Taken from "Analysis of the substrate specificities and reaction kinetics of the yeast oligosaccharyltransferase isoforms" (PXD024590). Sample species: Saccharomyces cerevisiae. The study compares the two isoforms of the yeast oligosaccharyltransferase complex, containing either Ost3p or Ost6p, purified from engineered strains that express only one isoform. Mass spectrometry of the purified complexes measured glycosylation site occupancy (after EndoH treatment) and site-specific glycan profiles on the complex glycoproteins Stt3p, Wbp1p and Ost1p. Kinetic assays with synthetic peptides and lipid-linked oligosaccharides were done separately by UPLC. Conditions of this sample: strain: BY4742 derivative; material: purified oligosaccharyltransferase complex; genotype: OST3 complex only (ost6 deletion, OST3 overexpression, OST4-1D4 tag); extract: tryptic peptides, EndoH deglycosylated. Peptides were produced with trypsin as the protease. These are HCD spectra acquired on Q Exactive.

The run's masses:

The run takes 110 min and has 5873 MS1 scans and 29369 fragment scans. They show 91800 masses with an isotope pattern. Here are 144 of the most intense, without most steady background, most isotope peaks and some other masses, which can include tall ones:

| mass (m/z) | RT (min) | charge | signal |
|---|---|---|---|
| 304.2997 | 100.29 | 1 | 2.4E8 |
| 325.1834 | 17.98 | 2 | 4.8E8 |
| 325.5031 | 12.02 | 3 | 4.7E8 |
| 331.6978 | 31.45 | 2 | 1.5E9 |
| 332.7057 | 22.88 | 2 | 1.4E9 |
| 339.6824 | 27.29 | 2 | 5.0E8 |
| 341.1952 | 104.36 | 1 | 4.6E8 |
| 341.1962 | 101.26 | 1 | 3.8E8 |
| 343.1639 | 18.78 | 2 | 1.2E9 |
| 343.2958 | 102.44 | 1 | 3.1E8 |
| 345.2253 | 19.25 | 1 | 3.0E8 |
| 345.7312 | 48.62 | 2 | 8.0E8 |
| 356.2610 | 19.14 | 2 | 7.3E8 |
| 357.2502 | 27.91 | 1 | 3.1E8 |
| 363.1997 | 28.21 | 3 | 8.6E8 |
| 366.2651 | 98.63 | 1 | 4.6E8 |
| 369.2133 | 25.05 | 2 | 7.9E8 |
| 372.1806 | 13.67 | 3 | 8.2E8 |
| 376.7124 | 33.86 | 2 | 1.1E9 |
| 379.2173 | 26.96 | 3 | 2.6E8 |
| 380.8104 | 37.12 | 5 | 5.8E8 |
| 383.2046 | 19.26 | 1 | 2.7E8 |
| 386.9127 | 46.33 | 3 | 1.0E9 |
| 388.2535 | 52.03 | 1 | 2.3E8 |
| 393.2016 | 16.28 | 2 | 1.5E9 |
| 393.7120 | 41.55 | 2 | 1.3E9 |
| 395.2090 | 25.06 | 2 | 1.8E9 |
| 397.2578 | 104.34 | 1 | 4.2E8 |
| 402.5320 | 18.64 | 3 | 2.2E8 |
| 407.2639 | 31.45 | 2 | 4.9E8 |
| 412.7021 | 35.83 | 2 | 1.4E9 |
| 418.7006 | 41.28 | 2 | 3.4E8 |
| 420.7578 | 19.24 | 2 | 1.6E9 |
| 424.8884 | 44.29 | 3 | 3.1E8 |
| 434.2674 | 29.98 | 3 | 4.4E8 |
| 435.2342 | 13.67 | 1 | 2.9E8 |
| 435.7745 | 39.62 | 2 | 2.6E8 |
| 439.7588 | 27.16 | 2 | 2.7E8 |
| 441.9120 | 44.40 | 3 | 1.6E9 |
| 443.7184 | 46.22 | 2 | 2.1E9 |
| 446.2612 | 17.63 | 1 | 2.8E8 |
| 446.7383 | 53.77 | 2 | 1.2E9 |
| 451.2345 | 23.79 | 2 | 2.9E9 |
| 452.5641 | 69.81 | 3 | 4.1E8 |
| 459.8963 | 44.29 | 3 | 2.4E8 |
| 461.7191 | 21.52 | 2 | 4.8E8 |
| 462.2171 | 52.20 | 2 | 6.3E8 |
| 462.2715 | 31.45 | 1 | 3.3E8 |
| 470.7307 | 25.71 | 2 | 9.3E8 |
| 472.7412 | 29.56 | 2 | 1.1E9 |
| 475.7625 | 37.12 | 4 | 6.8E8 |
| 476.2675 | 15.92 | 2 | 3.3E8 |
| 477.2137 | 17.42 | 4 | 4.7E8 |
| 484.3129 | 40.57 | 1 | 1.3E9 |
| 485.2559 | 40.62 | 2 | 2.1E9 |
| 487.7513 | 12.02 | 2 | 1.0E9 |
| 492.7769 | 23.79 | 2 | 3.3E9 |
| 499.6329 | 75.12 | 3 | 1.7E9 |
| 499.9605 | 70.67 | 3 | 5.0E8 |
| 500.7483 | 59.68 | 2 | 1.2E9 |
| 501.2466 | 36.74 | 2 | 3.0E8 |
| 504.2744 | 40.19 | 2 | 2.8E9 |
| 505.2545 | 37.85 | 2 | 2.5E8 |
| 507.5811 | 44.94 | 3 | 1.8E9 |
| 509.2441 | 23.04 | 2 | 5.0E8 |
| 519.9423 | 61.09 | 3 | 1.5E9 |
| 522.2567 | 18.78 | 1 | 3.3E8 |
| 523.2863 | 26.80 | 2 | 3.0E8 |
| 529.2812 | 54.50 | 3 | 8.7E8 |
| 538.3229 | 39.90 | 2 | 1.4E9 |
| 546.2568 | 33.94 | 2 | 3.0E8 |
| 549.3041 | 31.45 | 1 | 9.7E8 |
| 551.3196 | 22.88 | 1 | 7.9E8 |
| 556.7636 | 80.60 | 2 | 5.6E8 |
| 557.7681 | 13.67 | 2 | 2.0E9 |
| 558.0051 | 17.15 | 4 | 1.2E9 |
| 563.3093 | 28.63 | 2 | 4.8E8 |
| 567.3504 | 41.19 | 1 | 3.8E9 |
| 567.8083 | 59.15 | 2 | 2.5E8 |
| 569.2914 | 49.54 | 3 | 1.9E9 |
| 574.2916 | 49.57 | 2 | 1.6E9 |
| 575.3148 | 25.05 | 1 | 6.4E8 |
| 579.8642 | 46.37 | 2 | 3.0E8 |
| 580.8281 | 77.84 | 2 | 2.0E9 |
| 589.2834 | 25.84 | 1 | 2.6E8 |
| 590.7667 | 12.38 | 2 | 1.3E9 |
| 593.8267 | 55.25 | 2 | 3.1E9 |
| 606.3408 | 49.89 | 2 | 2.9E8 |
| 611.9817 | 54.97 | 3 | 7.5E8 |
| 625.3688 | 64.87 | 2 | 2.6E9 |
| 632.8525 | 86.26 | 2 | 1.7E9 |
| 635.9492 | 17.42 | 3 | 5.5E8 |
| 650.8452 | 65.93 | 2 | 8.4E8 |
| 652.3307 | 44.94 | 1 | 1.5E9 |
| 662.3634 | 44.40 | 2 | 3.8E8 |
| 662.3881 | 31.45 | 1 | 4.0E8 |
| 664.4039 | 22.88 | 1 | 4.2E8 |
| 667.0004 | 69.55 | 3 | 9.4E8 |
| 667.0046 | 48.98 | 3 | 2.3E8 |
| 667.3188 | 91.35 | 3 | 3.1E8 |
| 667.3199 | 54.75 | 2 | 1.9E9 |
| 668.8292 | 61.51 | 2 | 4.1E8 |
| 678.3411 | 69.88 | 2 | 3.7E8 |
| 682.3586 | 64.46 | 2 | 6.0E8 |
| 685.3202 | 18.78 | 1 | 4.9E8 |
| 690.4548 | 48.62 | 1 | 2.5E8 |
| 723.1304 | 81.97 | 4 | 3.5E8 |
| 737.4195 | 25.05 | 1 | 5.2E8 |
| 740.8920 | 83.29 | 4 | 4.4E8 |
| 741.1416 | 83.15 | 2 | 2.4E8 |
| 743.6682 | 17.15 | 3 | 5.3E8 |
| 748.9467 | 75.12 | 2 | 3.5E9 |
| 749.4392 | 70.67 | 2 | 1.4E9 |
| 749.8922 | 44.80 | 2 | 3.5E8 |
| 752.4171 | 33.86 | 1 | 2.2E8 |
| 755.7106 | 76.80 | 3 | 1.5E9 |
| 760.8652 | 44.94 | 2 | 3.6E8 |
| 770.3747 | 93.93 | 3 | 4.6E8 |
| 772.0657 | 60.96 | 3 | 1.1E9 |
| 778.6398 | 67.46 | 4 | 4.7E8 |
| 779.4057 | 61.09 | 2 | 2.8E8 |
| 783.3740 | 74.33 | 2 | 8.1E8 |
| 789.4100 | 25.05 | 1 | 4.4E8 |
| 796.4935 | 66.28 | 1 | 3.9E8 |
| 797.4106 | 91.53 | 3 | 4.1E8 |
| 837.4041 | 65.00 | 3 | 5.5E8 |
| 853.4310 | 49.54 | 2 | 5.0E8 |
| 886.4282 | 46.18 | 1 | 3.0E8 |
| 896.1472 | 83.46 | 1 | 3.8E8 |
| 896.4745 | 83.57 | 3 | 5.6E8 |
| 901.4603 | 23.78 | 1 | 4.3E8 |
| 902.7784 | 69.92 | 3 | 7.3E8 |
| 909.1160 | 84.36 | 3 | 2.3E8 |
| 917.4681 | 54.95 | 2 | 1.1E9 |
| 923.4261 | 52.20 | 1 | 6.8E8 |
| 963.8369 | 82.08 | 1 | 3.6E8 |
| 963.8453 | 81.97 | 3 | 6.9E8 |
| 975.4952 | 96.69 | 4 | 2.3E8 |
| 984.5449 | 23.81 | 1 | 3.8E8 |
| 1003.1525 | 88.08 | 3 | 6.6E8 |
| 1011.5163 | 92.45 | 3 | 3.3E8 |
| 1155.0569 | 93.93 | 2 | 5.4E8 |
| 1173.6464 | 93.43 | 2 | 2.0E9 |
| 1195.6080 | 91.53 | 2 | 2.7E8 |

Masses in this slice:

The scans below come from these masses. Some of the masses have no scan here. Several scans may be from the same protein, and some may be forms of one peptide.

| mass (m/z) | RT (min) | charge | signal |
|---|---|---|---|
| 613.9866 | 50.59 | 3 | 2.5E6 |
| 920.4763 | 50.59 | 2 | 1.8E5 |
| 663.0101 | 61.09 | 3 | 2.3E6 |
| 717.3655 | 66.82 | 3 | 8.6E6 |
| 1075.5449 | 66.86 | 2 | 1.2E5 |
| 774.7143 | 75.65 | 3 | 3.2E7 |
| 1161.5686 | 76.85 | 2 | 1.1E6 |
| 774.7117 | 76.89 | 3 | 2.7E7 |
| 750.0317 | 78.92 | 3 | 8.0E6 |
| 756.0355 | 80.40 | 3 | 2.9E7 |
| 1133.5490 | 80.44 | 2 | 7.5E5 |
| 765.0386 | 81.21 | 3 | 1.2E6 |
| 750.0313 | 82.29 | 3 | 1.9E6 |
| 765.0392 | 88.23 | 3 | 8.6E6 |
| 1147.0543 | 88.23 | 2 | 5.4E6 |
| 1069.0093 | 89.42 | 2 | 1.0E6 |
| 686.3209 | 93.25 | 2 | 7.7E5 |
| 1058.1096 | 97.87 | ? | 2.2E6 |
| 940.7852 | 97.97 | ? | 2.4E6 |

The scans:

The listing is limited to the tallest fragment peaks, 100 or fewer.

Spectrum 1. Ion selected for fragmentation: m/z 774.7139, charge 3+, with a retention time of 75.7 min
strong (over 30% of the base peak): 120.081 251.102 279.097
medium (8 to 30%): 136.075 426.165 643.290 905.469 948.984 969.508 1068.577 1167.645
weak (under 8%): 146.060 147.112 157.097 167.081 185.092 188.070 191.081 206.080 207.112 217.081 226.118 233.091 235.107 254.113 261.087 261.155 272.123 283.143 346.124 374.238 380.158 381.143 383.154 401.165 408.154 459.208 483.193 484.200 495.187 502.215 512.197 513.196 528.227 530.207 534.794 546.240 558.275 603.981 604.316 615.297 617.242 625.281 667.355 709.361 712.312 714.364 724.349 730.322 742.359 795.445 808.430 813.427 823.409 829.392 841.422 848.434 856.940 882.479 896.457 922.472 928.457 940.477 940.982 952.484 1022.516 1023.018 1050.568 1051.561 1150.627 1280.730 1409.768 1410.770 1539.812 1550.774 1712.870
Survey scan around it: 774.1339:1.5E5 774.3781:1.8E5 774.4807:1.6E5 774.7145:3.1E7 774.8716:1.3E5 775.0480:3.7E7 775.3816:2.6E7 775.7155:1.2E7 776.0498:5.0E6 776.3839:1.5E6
Identified fragments:
| m/z | ion |
|---|---|
| 147.112 | y1 +K |
| 261.155 | y2 +N |
| 374.238 | y3 +L |
| 795.445 | y6 +NH[Carbamidomethyl]L |
| 882.479 | y7 +S |
| 969.508 | y8 +S |
| 1068.577 | y9 +V |
| 534.794 | y9 2+ |
| 1167.645 | y10 +V |
| 1280.730 | y11 +L |
| 1409.768 | y12 +E |
| 813.427 | y14 2+ +SE |
| 1712.870 | y15 +S |
| 856.940 | y15 2+ |
| 905.469 | y16 2+ +P |
| 948.984 | y17 2+ +S |
| 1022.516 | y18 2+ +F |
| 279.097 | b2 +DY |
| 426.165 | b3 +F |
| 513.196 | b4 +S |
| 952.484 | y8-NH3 |
| 1050.568 | y9-H2O |
| 1150.627 | y10-NH3 |
| 848.434 | y15-NH3 2+ |
| 896.457 | y16-H2O 2+ |
| 940.477 | y17-NH3 2+ |
| 261.087 | b2-H2O |
| 408.154 | b3-H2O |
| 495.187 | b4-H2O |
| 251.102 | a2 |
| 157.097 | internal-SP-CO |
| 167.081 | internal-SP-H2O |
| 185.092 | internal-SP |
| 207.112 | internal-FS-CO |
| 217.081 | internal-SE |
| 235.107 | internal-FS |
| 254.113 | internal-SPS-H2O |
| 272.123 | internal-SPS |
| 346.124 | internal-SEE |
| 401.165 | internal-PSSE |
| 459.208 | internal-SEEL |
| 483.193 | internal-SSNH[Carbamidomethyl] |
| 530.207 | internal-PSSEE |
| 643.290 | internal-PSSEEL |
| 120.081 | imm F |
| 136.075 | imm Y |
| 940.982 | y17-NH3 2+ iso1 |
| 1023.018 | y18 2+ iso1 |
| 1410.770 | y12 iso1 |
Possible identities:
* DYFSPSSEELVVSSNH[Carbamidomethyl]LLNK	leaning, 70%
* other	doubtful, 30%

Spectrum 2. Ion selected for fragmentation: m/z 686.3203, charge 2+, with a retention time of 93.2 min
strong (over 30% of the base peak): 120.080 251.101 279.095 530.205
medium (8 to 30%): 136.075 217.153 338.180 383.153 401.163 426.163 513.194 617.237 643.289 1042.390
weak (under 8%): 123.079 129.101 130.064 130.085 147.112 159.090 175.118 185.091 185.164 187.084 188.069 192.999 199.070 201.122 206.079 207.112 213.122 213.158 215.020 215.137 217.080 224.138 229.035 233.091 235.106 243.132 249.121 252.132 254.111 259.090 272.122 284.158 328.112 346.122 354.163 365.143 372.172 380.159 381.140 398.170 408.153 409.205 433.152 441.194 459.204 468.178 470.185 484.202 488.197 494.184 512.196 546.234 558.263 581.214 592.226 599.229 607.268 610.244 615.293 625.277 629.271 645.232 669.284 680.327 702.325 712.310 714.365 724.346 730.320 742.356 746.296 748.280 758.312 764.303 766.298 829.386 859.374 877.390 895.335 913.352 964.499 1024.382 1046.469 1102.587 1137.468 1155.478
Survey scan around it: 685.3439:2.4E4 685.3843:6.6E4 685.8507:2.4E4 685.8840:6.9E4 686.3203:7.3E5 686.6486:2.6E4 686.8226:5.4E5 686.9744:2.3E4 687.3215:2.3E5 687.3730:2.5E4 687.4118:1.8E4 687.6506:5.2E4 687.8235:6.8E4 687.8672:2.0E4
Identified fragments:
| m/z | ion |
|---|---|
| 217.153 | y2 +VV |
| 279.095 | b2 +DY |
| 426.163 | b3 +F |
| 513.194 | b4 +S |
| 610.244 | b5 +P |
| 913.352 | b8 +SSE |
| 1042.390 | b9 +E |
| 1155.478 | b10 +L |
| 408.153 | b3-H2O |
| 766.298 | b7-H2O |
| 895.335 | b8-H2O |
| 1024.382 | b9-H2O |
| 1137.468 | b10-H2O |
| 251.101 | a2 |
| 398.170 | a3 |
| 185.091 | internal-SP |
| 185.164 | internal-LV-CO |
| 199.070 | internal-SE-H2O |
| 207.112 | internal-FS-CO |
| 213.158 | internal-LV |
| 215.137 | internal-EL-CO |
| 217.080 | internal-SE |
| 235.106 | internal-FS |
| 243.132 | internal-EL |
| 254.111 | internal-SPS-H2O |
| 259.090 | internal-EE |
| 272.122 | internal-SPS |
| 328.112 | internal-SEE-H2O |
| 346.122 | internal-SEE |
| 354.163 | internal-EEL-H2O |
| 372.172 | internal-EEL |
| 401.163 | internal-PSSE |
| 433.152 | internal-SSEE |
| 459.204 | internal-SEEL |
| 530.205 | internal-PSSEE |
| 643.289 | internal-PSSEEL |
| 120.080 | imm F |
| 136.075 | imm Y |
Possible identities:
* DYFSPSSEELVV	confident, 99%

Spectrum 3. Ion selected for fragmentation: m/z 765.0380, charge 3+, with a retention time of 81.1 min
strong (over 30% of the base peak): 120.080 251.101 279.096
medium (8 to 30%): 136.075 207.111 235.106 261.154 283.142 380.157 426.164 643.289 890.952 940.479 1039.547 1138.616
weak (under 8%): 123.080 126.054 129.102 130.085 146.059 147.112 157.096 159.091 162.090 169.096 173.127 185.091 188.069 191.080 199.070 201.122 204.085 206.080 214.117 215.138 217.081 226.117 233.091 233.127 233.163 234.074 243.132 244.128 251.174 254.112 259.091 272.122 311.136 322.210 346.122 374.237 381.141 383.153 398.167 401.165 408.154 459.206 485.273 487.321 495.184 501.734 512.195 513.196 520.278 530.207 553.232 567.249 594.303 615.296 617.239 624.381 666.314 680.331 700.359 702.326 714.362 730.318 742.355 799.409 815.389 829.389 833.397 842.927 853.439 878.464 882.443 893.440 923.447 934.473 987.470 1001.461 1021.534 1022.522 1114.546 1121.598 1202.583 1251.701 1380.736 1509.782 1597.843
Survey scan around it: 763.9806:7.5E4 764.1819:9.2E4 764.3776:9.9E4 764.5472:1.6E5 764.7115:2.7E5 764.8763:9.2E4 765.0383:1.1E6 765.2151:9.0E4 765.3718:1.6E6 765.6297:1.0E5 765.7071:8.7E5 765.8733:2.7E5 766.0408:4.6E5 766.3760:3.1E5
Compared with scan 2, the neutral mass is about 921.47 Da heavier. The peaks in common include that scan's b2, b3 and b4. Moved by the same mass: that scan's y2 to 1138.616 (y10 here).
Identified fragments:
| m/z | ion |
|---|---|
| 147.112 | y1 +K |
| 261.154 | y2 +N |
| 374.237 | y3 +L |
| 487.321 | y4 +L |
| 624.381 | y5 +H |
| 940.479 | y8 +SS[Formyl]N |
| 1039.547 | y9 +V |
| 520.278 | y9 2+ |
| 1138.616 | y10 +V |
| 1251.701 | y11 +L |
| 1380.736 | y12 +E |
| 1509.782 | y13 +E |
| 890.952 | y16 2+ +PSS |
| 934.473 | y17 2+ +S |
| 279.096 | b2 +DY |
| 426.164 | b3 +F |
| 513.196 | b4 +S |
| 129.102 | y1-H2O |
| 130.085 | y1-NH3 |
| 244.128 | y2-NH3 |
| 923.447 | y8-NH3 |
| 1021.534 | y9-H2O |
| 1022.522 | y9-NH3 |
| 1121.598 | y10-NH3 |
| 882.443 | y16-NH3 2+ |
| 408.154 | b3-H2O |
| 495.184 | b4-H2O |
| 251.101 | a2 |
| 398.167 | a3 |
| 157.096 | internal-SP-CO |
| 185.091 | internal-SP |
| 199.070 | internal-SE-H2O |
| 207.111 | internal-FS-CO |
| 215.138 | internal-EL-CO |
| 217.081 | internal-SE |
| 235.106 | internal-FS |
| 243.132 | internal-EL |
| 254.112 | internal-SPS-H2O |
| 259.091 | internal-EE |
| 272.122 | internal-SPS |
| 283.142 | internal-YF-CO |
| 311.136 | internal-YF |
| 346.122 | internal-SEE |
| 401.165 | internal-PSSE |
| 459.206 | internal-SEEL |
| 530.207 | internal-PSSEE |
| 643.289 | internal-PSSEEL |
| 120.080 | imm F |
| 136.075 | imm Y |
Possible identities:
* DYFSPSSEELVVSS[Formyl]NHLLNK	leaning, 75%
* DYFSPSSEELVVS[Formyl]SNHLLNK	doubtful, 10%
Too few site-determining ions to place the modification firmly.

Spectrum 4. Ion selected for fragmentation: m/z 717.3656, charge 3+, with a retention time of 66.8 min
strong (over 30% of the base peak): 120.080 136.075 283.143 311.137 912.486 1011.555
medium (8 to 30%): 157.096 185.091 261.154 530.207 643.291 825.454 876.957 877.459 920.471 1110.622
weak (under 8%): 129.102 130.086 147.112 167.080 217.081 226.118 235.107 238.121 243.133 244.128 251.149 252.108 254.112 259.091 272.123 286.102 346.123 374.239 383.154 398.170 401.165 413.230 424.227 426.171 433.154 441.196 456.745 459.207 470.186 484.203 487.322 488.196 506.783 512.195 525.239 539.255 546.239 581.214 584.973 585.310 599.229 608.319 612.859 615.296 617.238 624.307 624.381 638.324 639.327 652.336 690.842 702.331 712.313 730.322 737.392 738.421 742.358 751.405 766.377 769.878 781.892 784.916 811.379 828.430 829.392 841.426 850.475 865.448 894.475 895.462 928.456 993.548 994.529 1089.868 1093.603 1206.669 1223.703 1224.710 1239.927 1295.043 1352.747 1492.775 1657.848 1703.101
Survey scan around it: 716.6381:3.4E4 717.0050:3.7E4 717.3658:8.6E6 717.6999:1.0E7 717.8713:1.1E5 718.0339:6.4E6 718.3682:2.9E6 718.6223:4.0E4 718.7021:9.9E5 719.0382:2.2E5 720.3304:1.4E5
Identified fragments:
| m/z | ion |
|---|---|
| 147.112 | y1 +K |
| 261.154 | y2 +N |
| 374.239 | y3 +L |
| 487.322 | y4 +L |
| 624.381 | y5 +H |
| 738.421 | y6 +N |
| 825.454 | y7 +S |
| 413.230 | y7 2+ |
| 912.486 | y8 +S |
| 456.745 | y8 2+ |
| 1011.555 | y9 +V |
| 1110.622 | y10 +V |
| 1223.703 | y11 +L |
| 1352.747 | y12 +E |
| 784.916 | y14 2+ +SE |
| 828.430 | y15 2+ +S |
| 876.957 | y16 2+ +P |
| 584.973 | y16 3+ |
| 920.471 | y17 2+ +S |
| 311.137 | b2 +YF |
| 398.170 | b3 +S |
| 129.102 | y1-H2O |
| 130.086 | y1-NH3 |
| 244.128 | y2-NH3 |
| 894.475 | y8-H2O |
| 895.462 | y8-NH3 |
| 993.548 | y9-H2O |
| 994.529 | y9-NH3 |
| 1093.603 | y10-NH3 |
| 1206.669 | y11-NH3 |
| 283.143 | a2 |
| 157.096 | internal-SP-CO |
| 167.080 | internal-SP-H2O |
| 185.091 | internal-SP |
| 217.081 | internal-SE |
| 235.107 | internal-FS |
| 243.133 | internal-EL |
| 251.149 | internal-HL |
| 252.108 | internal-NH |
| 254.112 | internal-SPS-H2O |
| 259.091 | internal-EE |
| 272.123 | internal-SPS |
| 346.123 | internal-SEE |
| 401.165 | internal-PSSE |
| 426.171 | internal-SSNH |
| 433.154 | internal-SSEE |
| 459.207 | internal-SEEL |
| 530.207 | internal-PSSEE |
| 643.291 | internal-PSSEEL |
| 120.080 | imm F |
| 136.075 | imm Y |
| 585.310 | y16 3+ iso1 |
| 877.459 | y16 2+ iso1 |
| 1224.710 | y11 iso1 |
Possible identities:
* YFSPSSEELVVSSNHLLNK	confident, 99%

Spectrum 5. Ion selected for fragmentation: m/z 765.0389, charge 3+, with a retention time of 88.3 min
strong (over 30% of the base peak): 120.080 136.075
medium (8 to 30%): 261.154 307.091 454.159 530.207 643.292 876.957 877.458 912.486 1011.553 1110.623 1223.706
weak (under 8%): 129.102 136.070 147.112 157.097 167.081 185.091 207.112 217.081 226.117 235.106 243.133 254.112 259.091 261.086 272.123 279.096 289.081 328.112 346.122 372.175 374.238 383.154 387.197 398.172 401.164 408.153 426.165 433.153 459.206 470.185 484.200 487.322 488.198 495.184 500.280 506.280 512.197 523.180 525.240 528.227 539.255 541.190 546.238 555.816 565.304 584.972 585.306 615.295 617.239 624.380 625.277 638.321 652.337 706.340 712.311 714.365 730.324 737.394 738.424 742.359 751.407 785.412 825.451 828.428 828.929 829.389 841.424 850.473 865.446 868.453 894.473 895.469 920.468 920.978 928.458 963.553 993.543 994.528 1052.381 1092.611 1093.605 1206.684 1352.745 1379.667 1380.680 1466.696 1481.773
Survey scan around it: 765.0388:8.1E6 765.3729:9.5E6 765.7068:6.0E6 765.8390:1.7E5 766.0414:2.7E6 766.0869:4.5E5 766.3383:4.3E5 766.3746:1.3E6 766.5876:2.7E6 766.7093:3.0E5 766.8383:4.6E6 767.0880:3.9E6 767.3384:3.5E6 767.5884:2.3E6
Relative to scan 4, this peptide measures about 143.02 Da heavier. Recurring here: that scan's y8, y9, y10, y11, y12, y15 2+, y16 2+ and y17 2+. Moved by the same mass: scan 4's b2 to 454.159 (b3 here), b3 to 541.190 (b4 here).
Identified fragments:
| m/z | ion |
|---|---|
| 147.112 | y1 +K |
| 261.154 | y2 +N |
| 374.238 | y3 +L |
| 487.322 | y4 +L |
| 624.380 | y5 +H |
| 738.424 | y6 +N |
| 825.451 | y7 +S |
| 912.486 | y8 +S |
| 1011.553 | y9 +V |
| 506.280 | y9 2+ |
| 1110.623 | y10 +V |
| 555.816 | y10 2+ |
| 1223.706 | y11 +L |
| 1352.745 | y12 +E |
| 828.428 | y15 2+ +SSE |
| 876.957 | y16 2+ +P |
| 920.468 | y17 2+ +S |
| 307.091 | b2 +[Formyl]-DY |
| 454.159 | b3 +F |
| 541.190 | b4 +S |
| 129.102 | y1-H2O |
| 894.473 | y8-H2O |
| 993.543 | y9-H2O |
| 994.528 | y9-NH3 |
| 1092.611 | y10-H2O |
| 1206.684 | y11-NH3 |
| 289.081 | b2-H2O |
| 523.180 | b4-H2O |
| 1052.381 | b9-H2O |
| 279.096 | a2 |
| 426.165 | a3 |
| 157.097 | internal-SP-CO |
| 167.081 | internal-SP-H2O |
| 185.091 | internal-SP |
| 207.112 | internal-FS-CO |
| 217.081 | internal-SE |
| 235.106 | internal-FS |
| 243.133 | internal-EL |
| 254.112 | internal-SPS-H2O |
| 259.091 | internal-EE |
| 272.123 | internal-SPS |
| 328.112 | internal-SEE-H2O |
| 346.122 | internal-SEE |
| 372.175 | internal-EEL |
| 398.172 | internal-YFS |
| 401.164 | internal-PSSE |
| 433.153 | internal-SSEE |
| 459.206 | internal-SEEL |
| 530.207 | internal-PSSEE |
| 643.292 | internal-PSSEEL |
| 120.080 | imm F |
| 136.075 | imm Y |
| 828.929 | y15 2+ iso1 |
| 877.458 | y16 2+ iso1 |
| 920.978 | y17 2+ iso1 |
| 1093.605 | y10-H2O iso1 |
Possible identities:
* [Formyl]-DYFSPSSEELVVSSNHLLNK	fairly confident, 85%
* other	doubtful, 15%

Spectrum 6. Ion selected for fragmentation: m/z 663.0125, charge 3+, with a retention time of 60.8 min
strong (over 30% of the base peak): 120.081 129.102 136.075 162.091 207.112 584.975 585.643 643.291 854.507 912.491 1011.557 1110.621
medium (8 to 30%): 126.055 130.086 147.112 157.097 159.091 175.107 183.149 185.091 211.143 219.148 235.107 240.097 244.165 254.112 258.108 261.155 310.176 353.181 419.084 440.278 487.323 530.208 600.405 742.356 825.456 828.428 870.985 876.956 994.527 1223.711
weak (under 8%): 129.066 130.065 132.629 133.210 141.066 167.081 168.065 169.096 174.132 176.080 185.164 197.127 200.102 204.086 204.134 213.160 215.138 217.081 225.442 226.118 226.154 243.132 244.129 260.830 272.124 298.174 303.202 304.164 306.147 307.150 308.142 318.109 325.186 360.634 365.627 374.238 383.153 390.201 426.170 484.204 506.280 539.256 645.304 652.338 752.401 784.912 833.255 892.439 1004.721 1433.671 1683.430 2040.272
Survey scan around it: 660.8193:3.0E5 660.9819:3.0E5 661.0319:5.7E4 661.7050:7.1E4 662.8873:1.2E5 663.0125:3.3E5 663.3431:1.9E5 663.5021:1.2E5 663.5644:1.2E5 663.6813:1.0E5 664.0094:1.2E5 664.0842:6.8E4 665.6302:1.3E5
Against scan 4, the neutral mass is about 163.06 Da lighter. The peaks in common include that scan's y8, y9, y10, y11, y14 2+, y15 2+, y16 2+ and y16 3+. Moved by the same mass: that scan's b3 to 235.107 (b2 here).
Identified fragments:
| m/z | ion |
|---|---|
| 147.112 | y1 +K |
| 261.155 | y2 +N |
| 374.238 | y3 +L |
| 487.323 | y4 +L |
| 244.165 | y4 2+ |
| 825.456 | y7 +SNH |
| 912.491 | y8 +S |
| 1011.557 | y9 +V |
| 506.280 | y9 2+ |
| 1110.621 | y10 +V |
| 1223.711 | y11 +L |
| 784.912 | y14 2+ +SEE |
| 828.428 | y15 2+ +S |
| 876.956 | y16 2+ +P |
| 584.975 | y16 3+ |
| 235.107 | b2 +FS |
| 129.102 | y1-H2O |
| 130.086 | y1-NH3 |
| 244.129 | y2-NH3 |
| 994.527 | y9-NH3 |
| 207.112 | a2 |
| 304.164 | a3 |
| 157.097 | internal-SP-CO |
| 167.081 | internal-SP-H2O |
| 185.091 | internal-SP |
| 185.164 | internal-LV-CO |
| 213.160 | internal-LV |
| 215.138 | internal-EL-CO |
| 217.081 | internal-SE |
| 243.132 | internal-EL |
| 254.112 | internal-SPS-H2O |
| 272.124 | internal-SPS |
| 426.170 | internal-SSNH |
| 530.208 | internal-PSSEE |
| 643.291 | internal-PSSEEL |
| 120.081 | imm F |
Possible identities:
* FSPSSEELVVSSNHLLNK	confident, 99%

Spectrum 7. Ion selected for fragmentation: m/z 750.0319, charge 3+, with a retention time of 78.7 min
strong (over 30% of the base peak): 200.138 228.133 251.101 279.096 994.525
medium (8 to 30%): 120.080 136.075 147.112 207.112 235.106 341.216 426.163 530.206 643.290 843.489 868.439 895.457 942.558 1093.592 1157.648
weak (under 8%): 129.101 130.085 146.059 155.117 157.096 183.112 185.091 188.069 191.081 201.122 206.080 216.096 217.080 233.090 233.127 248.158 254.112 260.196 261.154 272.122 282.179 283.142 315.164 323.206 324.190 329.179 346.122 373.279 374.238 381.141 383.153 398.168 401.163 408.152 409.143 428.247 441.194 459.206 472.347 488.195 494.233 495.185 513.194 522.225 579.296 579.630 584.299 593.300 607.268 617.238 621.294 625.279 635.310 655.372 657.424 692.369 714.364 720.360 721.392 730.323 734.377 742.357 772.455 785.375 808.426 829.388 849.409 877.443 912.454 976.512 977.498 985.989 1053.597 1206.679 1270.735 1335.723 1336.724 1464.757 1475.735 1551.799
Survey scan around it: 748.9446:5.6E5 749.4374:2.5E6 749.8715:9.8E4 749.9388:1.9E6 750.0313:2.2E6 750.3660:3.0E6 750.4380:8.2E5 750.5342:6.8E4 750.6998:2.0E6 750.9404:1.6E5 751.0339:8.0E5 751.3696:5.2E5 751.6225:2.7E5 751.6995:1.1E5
Compared with scan 5, the neutral mass is about 45.02 Da lighter. Shared peaks include that scan's y1, y2 and y3.
Identified fragments:
| m/z | ion |
|---|---|
| 147.112 | y1 +K |
| 261.154 | y2 +N |
| 374.238 | y3 +L |
| 721.392 | y6 +N[Ammonia-loss]HL |
| 808.426 | y7 +S |
| 895.457 | y8 +S |
| 994.525 | y9 +V |
| 1093.592 | y10 +V |
| 1206.679 | y11 +L |
| 1335.723 | y12 +E |
| 1464.757 | y13 +E |
| 1551.799 | y14 +S |
| 868.439 | y16 2+ +PS |
| 279.096 | b2 +DY |
| 426.163 | b3 +F |
| 513.194 | b4 +S |
| 129.101 | y1-H2O |
| 130.085 | y1-NH3 |
| 877.443 | y8-H2O |
| 976.512 | y9-H2O |
| 977.498 | y9-NH3 |
| 408.152 | b3-H2O |
| 495.185 | b4-H2O |
| 251.101 | a2 |
| 398.168 | a3 |
| 157.096 | internal-SP-CO |
| 185.091 | internal-SP |
| 200.138 | internal-LN-CO |
| 207.112 | internal-FS-CO |
| 217.080 | internal-SE |
| 228.133 | internal-LN |
| 235.106 | internal-FS |
| 254.112 | internal-SPS-H2O |
| 272.122 | internal-SPS |
| 341.216 | internal-LLN |
| 346.122 | internal-SEE |
| 401.163 | internal-PSSE |
| 409.143 | internal-SSN[Ammonia-loss]H |
| 459.206 | internal-SEEL |
| 530.206 | internal-PSSEE |
| 643.290 | internal-PSSEEL |
| 120.080 | imm F |
| 136.075 | imm Y |
| 1336.724 | y12 iso1 |
Possible identities:
* DYFSPSSEELVVSSN[Ammonia-loss]HLLNK	leaning, 70%
* other	doubtful, 30%

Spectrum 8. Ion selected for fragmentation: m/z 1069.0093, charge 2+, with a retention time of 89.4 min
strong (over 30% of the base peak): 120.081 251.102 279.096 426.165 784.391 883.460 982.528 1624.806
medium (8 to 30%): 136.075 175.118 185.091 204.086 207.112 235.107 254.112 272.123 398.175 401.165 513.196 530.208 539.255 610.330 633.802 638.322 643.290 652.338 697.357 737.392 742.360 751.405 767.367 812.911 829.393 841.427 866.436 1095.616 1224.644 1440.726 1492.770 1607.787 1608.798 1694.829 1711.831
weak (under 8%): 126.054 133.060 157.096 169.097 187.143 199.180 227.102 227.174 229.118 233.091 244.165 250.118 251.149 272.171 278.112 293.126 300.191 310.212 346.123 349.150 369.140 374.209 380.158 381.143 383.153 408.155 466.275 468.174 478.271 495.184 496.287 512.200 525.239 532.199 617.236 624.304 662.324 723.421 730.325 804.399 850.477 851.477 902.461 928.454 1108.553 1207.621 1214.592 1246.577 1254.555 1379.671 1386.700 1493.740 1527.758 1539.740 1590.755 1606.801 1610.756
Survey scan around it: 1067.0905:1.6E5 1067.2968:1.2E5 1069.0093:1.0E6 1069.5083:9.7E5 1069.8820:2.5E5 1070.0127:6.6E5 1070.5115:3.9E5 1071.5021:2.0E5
Against scan 2, the neutral mass is about 765.38 Da heavier. Shared peaks include that scan's b2, b3 and b4. Moved by the same mass: scan 2's y2 to 982.528 (y9 here).
Identified fragments:
| m/z | ion |
|---|---|
| 133.060 | y1 +N |
| 496.287 | y4 +HLL |
| 610.330 | y5 +N |
| 697.357 | y6 +S |
| 784.391 | y7 +S |
| 883.460 | y8 +V |
| 982.528 | y9 +V |
| 1095.616 | y10 +L |
| 1224.644 | y11 +E |
| 1440.726 | y13 +SE |
| 1527.758 | y14 +S |
| 1624.806 | y15 +P |
| 812.911 | y15 2+ |
| 1711.831 | y16 +S |
| 279.096 | b2 +DY |
| 426.165 | b3 +F |
| 513.196 | b4 +S |
| 1254.555 | b11 |
| 229.118 | y2-NH3 |
| 478.271 | y4-H2O |
| 767.367 | y7-NH3 |
| 866.436 | y8-NH3 |
| 1207.621 | y11-NH3 |
| 1606.801 | y15-H2O |
| 1607.787 | y15-NH3 |
| 804.399 | y15-NH3 2+ |
| 1694.829 | y16-NH3 |
| 408.155 | b3-H2O |
| 495.184 | b4-H2O |
| 251.102 | a2 |
| 398.175 | a3 |
| 157.096 | internal-SP-CO |
| 185.091 | internal-SP |
| 199.180 | internal-LL-CO |
| 207.112 | internal-FS-CO |
| 227.174 | internal-LL |
| 235.107 | internal-FS |
| 251.149 | internal-HL |
| 254.112 | internal-SPS-H2O |
| 272.123 | internal-SPS |
| 346.123 | internal-SEE |
| 401.165 | internal-PSSE |
| 530.208 | internal-PSSEE |
| 643.290 | internal-PSSEEL |
| 120.081 | imm F |
| 136.075 | imm Y |
| 1608.798 | y15-NH3 iso1 |
Possible identities:
* DYFSPSSEELVVSSNHLLN	confident, 99%

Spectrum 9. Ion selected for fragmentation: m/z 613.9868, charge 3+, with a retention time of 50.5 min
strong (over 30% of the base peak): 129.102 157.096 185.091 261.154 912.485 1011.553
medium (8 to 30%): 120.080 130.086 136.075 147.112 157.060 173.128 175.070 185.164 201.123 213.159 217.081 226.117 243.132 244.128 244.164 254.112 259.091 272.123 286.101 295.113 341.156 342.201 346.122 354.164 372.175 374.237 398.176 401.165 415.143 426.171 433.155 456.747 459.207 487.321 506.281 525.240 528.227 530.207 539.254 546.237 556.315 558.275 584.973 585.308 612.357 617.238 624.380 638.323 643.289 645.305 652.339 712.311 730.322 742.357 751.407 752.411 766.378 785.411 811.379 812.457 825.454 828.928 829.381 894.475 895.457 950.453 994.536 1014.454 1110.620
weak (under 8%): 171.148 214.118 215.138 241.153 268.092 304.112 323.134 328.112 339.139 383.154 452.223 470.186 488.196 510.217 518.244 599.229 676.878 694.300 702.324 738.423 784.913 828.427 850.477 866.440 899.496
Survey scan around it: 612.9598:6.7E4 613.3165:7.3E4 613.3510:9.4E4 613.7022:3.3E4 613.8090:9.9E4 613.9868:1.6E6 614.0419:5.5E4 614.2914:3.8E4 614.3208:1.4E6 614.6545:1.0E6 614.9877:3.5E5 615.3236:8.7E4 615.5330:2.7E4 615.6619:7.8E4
Relative to scan 6, the neutral mass is about 147.08 Da lighter. Recurring here: that scan's y7, y8, y9, y9 2+, y10, y14 2+, y15 2+ and y16 3+.
Identified fragments:
| m/z | ion |
|---|---|
| 147.112 | y1 +K |
| 261.154 | y2 +N |
| 374.237 | y3 +L |
| 487.321 | y4 +L |
| 244.164 | y4 2+ |
| 624.380 | y5 +H |
| 738.423 | y6 +N |
| 825.454 | y7 +S |
| 912.485 | y8 +S |
| 456.747 | y8 2+ |
| 1011.553 | y9 +V |
| 506.281 | y9 2+ |
| 1110.620 | y10 +V |
| 612.357 | y11 2+ +L |
| 676.878 | y12 2+ +E |
| 784.913 | y14 2+ +SE |
| 828.427 | y15 2+ +S |
| 584.973 | y16 3+ +P |
| 185.091 | b2 +SP |
| 272.123 | b3 +S |
| 488.196 | b5 +SE |
| 617.238 | b6 +E |
| 730.322 | b7 +L |
| 829.381 | b8 +V |
| 129.102 | y1-H2O |
| 130.086 | y1-NH3 |
| 894.475 | y8-H2O |
| 895.457 | y8-NH3 |
| 994.536 | y9-NH3 |
| 254.112 | b3-H2O |
| 470.186 | b5-H2O |
| 599.229 | b6-H2O |
| 712.311 | b7-H2O |
| 811.379 | b8-H2O |
| 157.096 | a2 |
| 244.128 | a3 |
| 702.324 | a7 |
| 157.060 | internal-SS-H2O |
| 175.070 | internal-SS |
| 185.164 | internal-LV-CO |
| 213.159 | internal-LV |
| 215.138 | internal-EL-CO |
| 217.081 | internal-SE |
| 243.132 | internal-EL |
| 259.091 | internal-EE |
| 286.101 | internal-SSE-H2O |
| 304.112 | internal-SSE |
| 328.112 | internal-SEE-H2O |
| 339.139 | internal-SNH |
| 342.201 | internal-ELV |
| 346.122 | internal-SEE |
| 354.164 | internal-EEL-H2O |
| 372.175 | internal-EEL |
| 401.165 | internal-PSSE |
| 426.171 | internal-SSNH |
| 433.155 | internal-SSEE |
| 452.223 | internal-SNHL |
| 459.207 | internal-SEEL |
| 530.207 | internal-PSSEE |
| 643.289 | internal-PSSEEL |
| 585.308 | y16 3+ iso1 |
| 785.411 | y14 2+ iso1 |
| 828.928 | y15 2+ iso1 |
Possible identities:
* SPSSEELVVSSNHLLNK	confident, 98%

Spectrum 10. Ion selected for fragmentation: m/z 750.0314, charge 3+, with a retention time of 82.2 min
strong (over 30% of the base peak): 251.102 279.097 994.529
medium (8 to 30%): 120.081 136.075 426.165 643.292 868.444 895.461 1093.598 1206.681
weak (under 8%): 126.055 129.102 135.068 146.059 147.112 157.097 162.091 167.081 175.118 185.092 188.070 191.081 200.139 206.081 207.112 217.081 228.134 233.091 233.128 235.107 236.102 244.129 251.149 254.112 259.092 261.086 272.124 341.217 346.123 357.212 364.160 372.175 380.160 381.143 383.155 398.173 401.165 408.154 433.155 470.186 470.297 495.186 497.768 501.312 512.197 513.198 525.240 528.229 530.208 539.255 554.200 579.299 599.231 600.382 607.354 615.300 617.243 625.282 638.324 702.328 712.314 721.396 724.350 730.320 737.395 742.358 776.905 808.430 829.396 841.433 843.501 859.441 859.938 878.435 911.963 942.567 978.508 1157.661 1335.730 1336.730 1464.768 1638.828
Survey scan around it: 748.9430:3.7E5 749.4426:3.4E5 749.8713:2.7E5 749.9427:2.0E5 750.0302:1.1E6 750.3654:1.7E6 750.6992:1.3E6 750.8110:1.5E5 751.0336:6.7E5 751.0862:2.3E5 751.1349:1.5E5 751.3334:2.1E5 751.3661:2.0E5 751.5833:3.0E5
Against scan 8, the neutral mass is about 111.07 Da heavier. Recurring here: scan 8's b2, b3 and b4. Moved by the same mass: scan 8's y1 to 244.129 (y2 here), y4 to 607.354 (y5 here), y5 to 721.396 (y6 here), y6 to 808.430 (y7 here), y7 to 895.461 (y8 here).
Identified fragments:
| m/z | ion |
|---|---|
| 147.112 | y1 +K |
| 244.129 | y2 +N[Ammonia-loss] |
| 357.212 | y3 +L |
| 470.297 | y4 +L |
| 607.354 | y5 +H |
| 721.396 | y6 +N |
| 808.430 | y7 +S |
| 895.461 | y8 +S |
| 994.529 | y9 +V |
| 497.768 | y9 2+ |
| 1093.598 | y10 +V |
| 1206.681 | y11 +L |
| 1335.730 | y12 +E |
| 1464.768 | y13 +E |
| 1638.828 | y15 +SS |
| 868.444 | y16 2+ +P |
| 911.963 | y17 2+ +S |
| 279.097 | b2 +DY |
| 426.165 | b3 +F |
| 513.198 | b4 +S |
| 129.102 | y1-H2O |
| 878.435 | y8-NH3 |
| 859.441 | y16-H2O 2+ |
| 859.938 | y16-NH3 2+ |
| 261.086 | b2-H2O |
| 408.154 | b3-H2O |
| 495.186 | b4-H2O |
| 251.102 | a2 |
| 398.173 | a3 |
| 157.097 | internal-SP-CO |
| 167.081 | internal-SP-H2O |
| 185.092 | internal-SP |
| 207.112 | internal-FS-CO |
| 217.081 | internal-SE |
| 235.107 | internal-FS |
| 251.149 | internal-HL |
| 254.112 | internal-SPS-H2O |
| 259.092 | internal-EE |
| 272.124 | internal-SPS |
| 346.123 | internal-SEE |
| 372.175 | internal-EEL |
| 401.165 | internal-PSSE |
| 433.155 | internal-SSEE |
| 530.208 | internal-PSSEE |
| 643.292 | internal-PSSEEL |
| 120.081 | imm F |
| 136.075 | imm Y |
| 1336.730 | y12 iso1 |
Possible identities:
* DYFSPSSEELVVSSNHLLN[Ammonia-loss]K	leaning, 75%
* other	doubtful, 25%

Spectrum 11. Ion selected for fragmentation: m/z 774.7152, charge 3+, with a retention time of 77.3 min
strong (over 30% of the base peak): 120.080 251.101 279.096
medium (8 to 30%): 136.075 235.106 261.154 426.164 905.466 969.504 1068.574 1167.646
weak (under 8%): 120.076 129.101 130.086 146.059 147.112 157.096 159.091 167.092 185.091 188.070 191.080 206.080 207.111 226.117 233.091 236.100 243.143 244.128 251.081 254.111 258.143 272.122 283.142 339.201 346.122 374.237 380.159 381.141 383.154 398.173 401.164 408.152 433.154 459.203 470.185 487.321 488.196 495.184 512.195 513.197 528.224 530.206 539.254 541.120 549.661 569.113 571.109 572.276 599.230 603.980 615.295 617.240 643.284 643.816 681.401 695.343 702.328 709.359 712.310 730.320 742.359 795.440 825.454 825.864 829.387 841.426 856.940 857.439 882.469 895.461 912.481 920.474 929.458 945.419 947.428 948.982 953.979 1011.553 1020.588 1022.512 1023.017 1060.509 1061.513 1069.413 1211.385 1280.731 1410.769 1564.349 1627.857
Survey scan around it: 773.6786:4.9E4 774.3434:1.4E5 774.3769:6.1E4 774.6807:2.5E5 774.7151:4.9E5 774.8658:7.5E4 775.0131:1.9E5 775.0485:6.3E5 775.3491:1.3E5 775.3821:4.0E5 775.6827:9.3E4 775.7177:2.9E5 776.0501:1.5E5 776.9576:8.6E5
Compared with scan 5, this peptide measures about 29.03 Da heavier. The peaks in common include scan 5's y1, y2, y3 and y4.
Identified fragments:
| m/z | ion |
|---|---|
| 147.112 | y1 +K |
| 261.154 | y2 +N |
| 374.237 | y3 +L |
| 487.321 | y4 +L |
| 681.401 | y5 +H[Carbamidomethyl] |
| 795.440 | y6 +N |
| 882.469 | y7 +S |
| 969.504 | y8 +S |
| 1068.574 | y9 +V |
| 1167.646 | y10 +V |
| 1280.731 | y11 +L |
| 856.940 | y15 2+ |
| 905.466 | y16 2+ +P |
| 948.982 | y17 2+ +S |
| 1022.512 | y18 2+ +F |
| 279.096 | b2 +DY |
| 426.164 | b3 +F |
| 513.197 | b4 +S |
| 129.101 | y1-H2O |
| 130.086 | y1-NH3 |
| 243.143 | y2-H2O |
| 244.128 | y2-NH3 |
| 408.152 | b3-H2O |
| 495.184 | b4-H2O |
| 251.101 | a2 |
| 398.173 | a3 |
| 157.096 | internal-SP-CO |
| 185.091 | internal-SP |
| 207.111 | internal-FS-CO |
| 235.106 | internal-FS |
| 254.111 | internal-SPS-H2O |
| 272.122 | internal-SPS |
| 346.122 | internal-SEE |
| 401.164 | internal-PSSE |
| 433.154 | internal-SSEE |
| 459.203 | internal-SEEL |
| 530.206 | internal-PSSEE |
| 120.080 | imm F |
| 136.075 | imm Y |
| 1023.017 | y18 2+ iso1 |
Possible identities:
* DYFSPSSEELVVSSNH[Carbamidomethyl]LLNK	fairly confident, 90%

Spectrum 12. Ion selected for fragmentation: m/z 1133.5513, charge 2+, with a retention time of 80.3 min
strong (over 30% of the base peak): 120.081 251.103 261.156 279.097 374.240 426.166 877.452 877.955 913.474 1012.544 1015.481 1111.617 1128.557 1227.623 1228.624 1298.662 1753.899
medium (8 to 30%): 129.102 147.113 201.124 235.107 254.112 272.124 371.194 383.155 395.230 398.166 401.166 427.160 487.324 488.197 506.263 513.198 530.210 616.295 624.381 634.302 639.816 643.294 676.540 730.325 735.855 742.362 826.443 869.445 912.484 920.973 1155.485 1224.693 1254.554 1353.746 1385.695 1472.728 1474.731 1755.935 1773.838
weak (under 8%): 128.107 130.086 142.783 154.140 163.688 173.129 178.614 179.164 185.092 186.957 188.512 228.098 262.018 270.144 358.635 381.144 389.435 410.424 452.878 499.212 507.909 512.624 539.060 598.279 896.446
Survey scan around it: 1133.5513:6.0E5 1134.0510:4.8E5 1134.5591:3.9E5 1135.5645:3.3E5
Against scan 11, this peptide measures about 56.04 Da lighter. Shared peaks include that scan's b2, b3, b4, y1, y2, y3 and y4. Shifted by that mass: that scan's y7 to 826.443, y8 to 913.474, y9 to 1012.544, y10 to 1111.617, y11 to 1224.693.
Identified fragments:
| m/z | ion |
|---|---|
| 147.113 | y1 +K |
| 261.156 | y2 +N |
| 374.240 | y3 +L |
| 487.324 | y4 +L |
| 624.381 | y5 +H |
| 826.443 | y7 +SN[Deamidated] |
| 913.474 | y8 +S |
| 1012.544 | y9 +V |
| 1111.617 | y10 +V |
| 1224.693 | y11 +L |
| 1353.746 | y12 +E |
| 1753.899 | y16 |
| 877.452 | y16 2+ |
| 920.973 | y17 2+ +S |
| 279.097 | b2 +DY |
| 426.166 | b3 +F |
| 513.198 | b4 +S |
| 1155.485 | b10 |
| 1254.554 | b11 +V |
| 129.102 | y1-H2O |
| 130.086 | y1-NH3 |
| 896.446 | y8-NH3 |
| 251.103 | a2 |
| 185.092 | internal-SP |
| 235.107 | internal-FS |
| 254.112 | internal-SPS-H2O |
| 272.124 | internal-SPS |
| 401.166 | internal-PSSE |
| 427.160 | internal-SSN[Deamidated]H |
| 530.210 | internal-PSSEE |
| 643.294 | internal-PSSEEL |
| 120.081 | imm F |
| 877.955 | y16 2+ iso1 |
Possible identities:
* DYFSPSSEELVVSSN[Deamidated]HLLNK	confident, 98%

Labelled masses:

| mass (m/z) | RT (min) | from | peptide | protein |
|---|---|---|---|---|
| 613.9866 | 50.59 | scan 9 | SPSSEELVVSSNHLLNK | WBP1 |
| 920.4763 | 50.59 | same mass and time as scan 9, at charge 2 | SPSSEELVVSSNHLLNK | WBP1 |
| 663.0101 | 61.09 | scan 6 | FSPSSEELVVSSNHLLNK | WBP1 |
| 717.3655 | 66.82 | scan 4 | YFSPSSEELVVSSNHLLNK | WBP1 |
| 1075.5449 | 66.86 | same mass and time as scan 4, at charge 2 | YFSPSSEELVVSSNHLLNK | WBP1 |
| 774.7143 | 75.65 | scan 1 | DYFSPSSEELVVSSNH[Carbamidomethyl]LLNK (uncertain) | WBP1, if the peptide is right |
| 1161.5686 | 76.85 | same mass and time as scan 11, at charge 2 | DYFSPSSEELVVSSNH[Carbamidomethyl]LLNK | WBP1 |
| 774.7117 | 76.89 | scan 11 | DYFSPSSEELVVSSNH[Carbamidomethyl]LLNK | WBP1 |
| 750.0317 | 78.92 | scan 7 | DYFSPSSEELVVSSN[Ammonia-loss]HLLNK (uncertain) | WBP1, if the peptide is right |
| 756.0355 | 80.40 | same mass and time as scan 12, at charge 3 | DYFSPSSEELVVSSN[Deamidated]HLLNK | WBP1 |
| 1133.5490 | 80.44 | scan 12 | DYFSPSSEELVVSSN[Deamidated]HLLNK | WBP1 |
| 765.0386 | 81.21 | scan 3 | DYFSPSSEELVVSS[Formyl]NHLLNK (site uncertain) | WBP1 |
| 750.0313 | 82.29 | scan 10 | DYFSPSSEELVVSSNHLLN[Ammonia-loss]K (uncertain) | WBP1, if the peptide is right |
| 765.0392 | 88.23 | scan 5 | [Formyl]-DYFSPSSEELVVSSNHLLNK | WBP1 |
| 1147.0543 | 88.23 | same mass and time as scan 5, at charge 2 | [Formyl]-DYFSPSSEELVVSSNHLLNK | WBP1 |
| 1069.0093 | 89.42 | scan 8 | DYFSPSSEELVVSSNHLLN | WBP1 |
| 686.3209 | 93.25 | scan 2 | DYFSPSSEELVV | WBP1 |
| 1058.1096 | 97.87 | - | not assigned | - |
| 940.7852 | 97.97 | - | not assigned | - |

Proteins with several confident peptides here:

- Scans 2, 3, 4, 5, 6, 8, 9, 11 and 12: 6 peptides of Dolichyl-diphosphooligosaccharide--protein glycosyltransferase subunit WBP1 (WBP1, P33767). These scans cover residues 142-161 of its 430 residues. Scans 1, 7 and 10 may belong here too.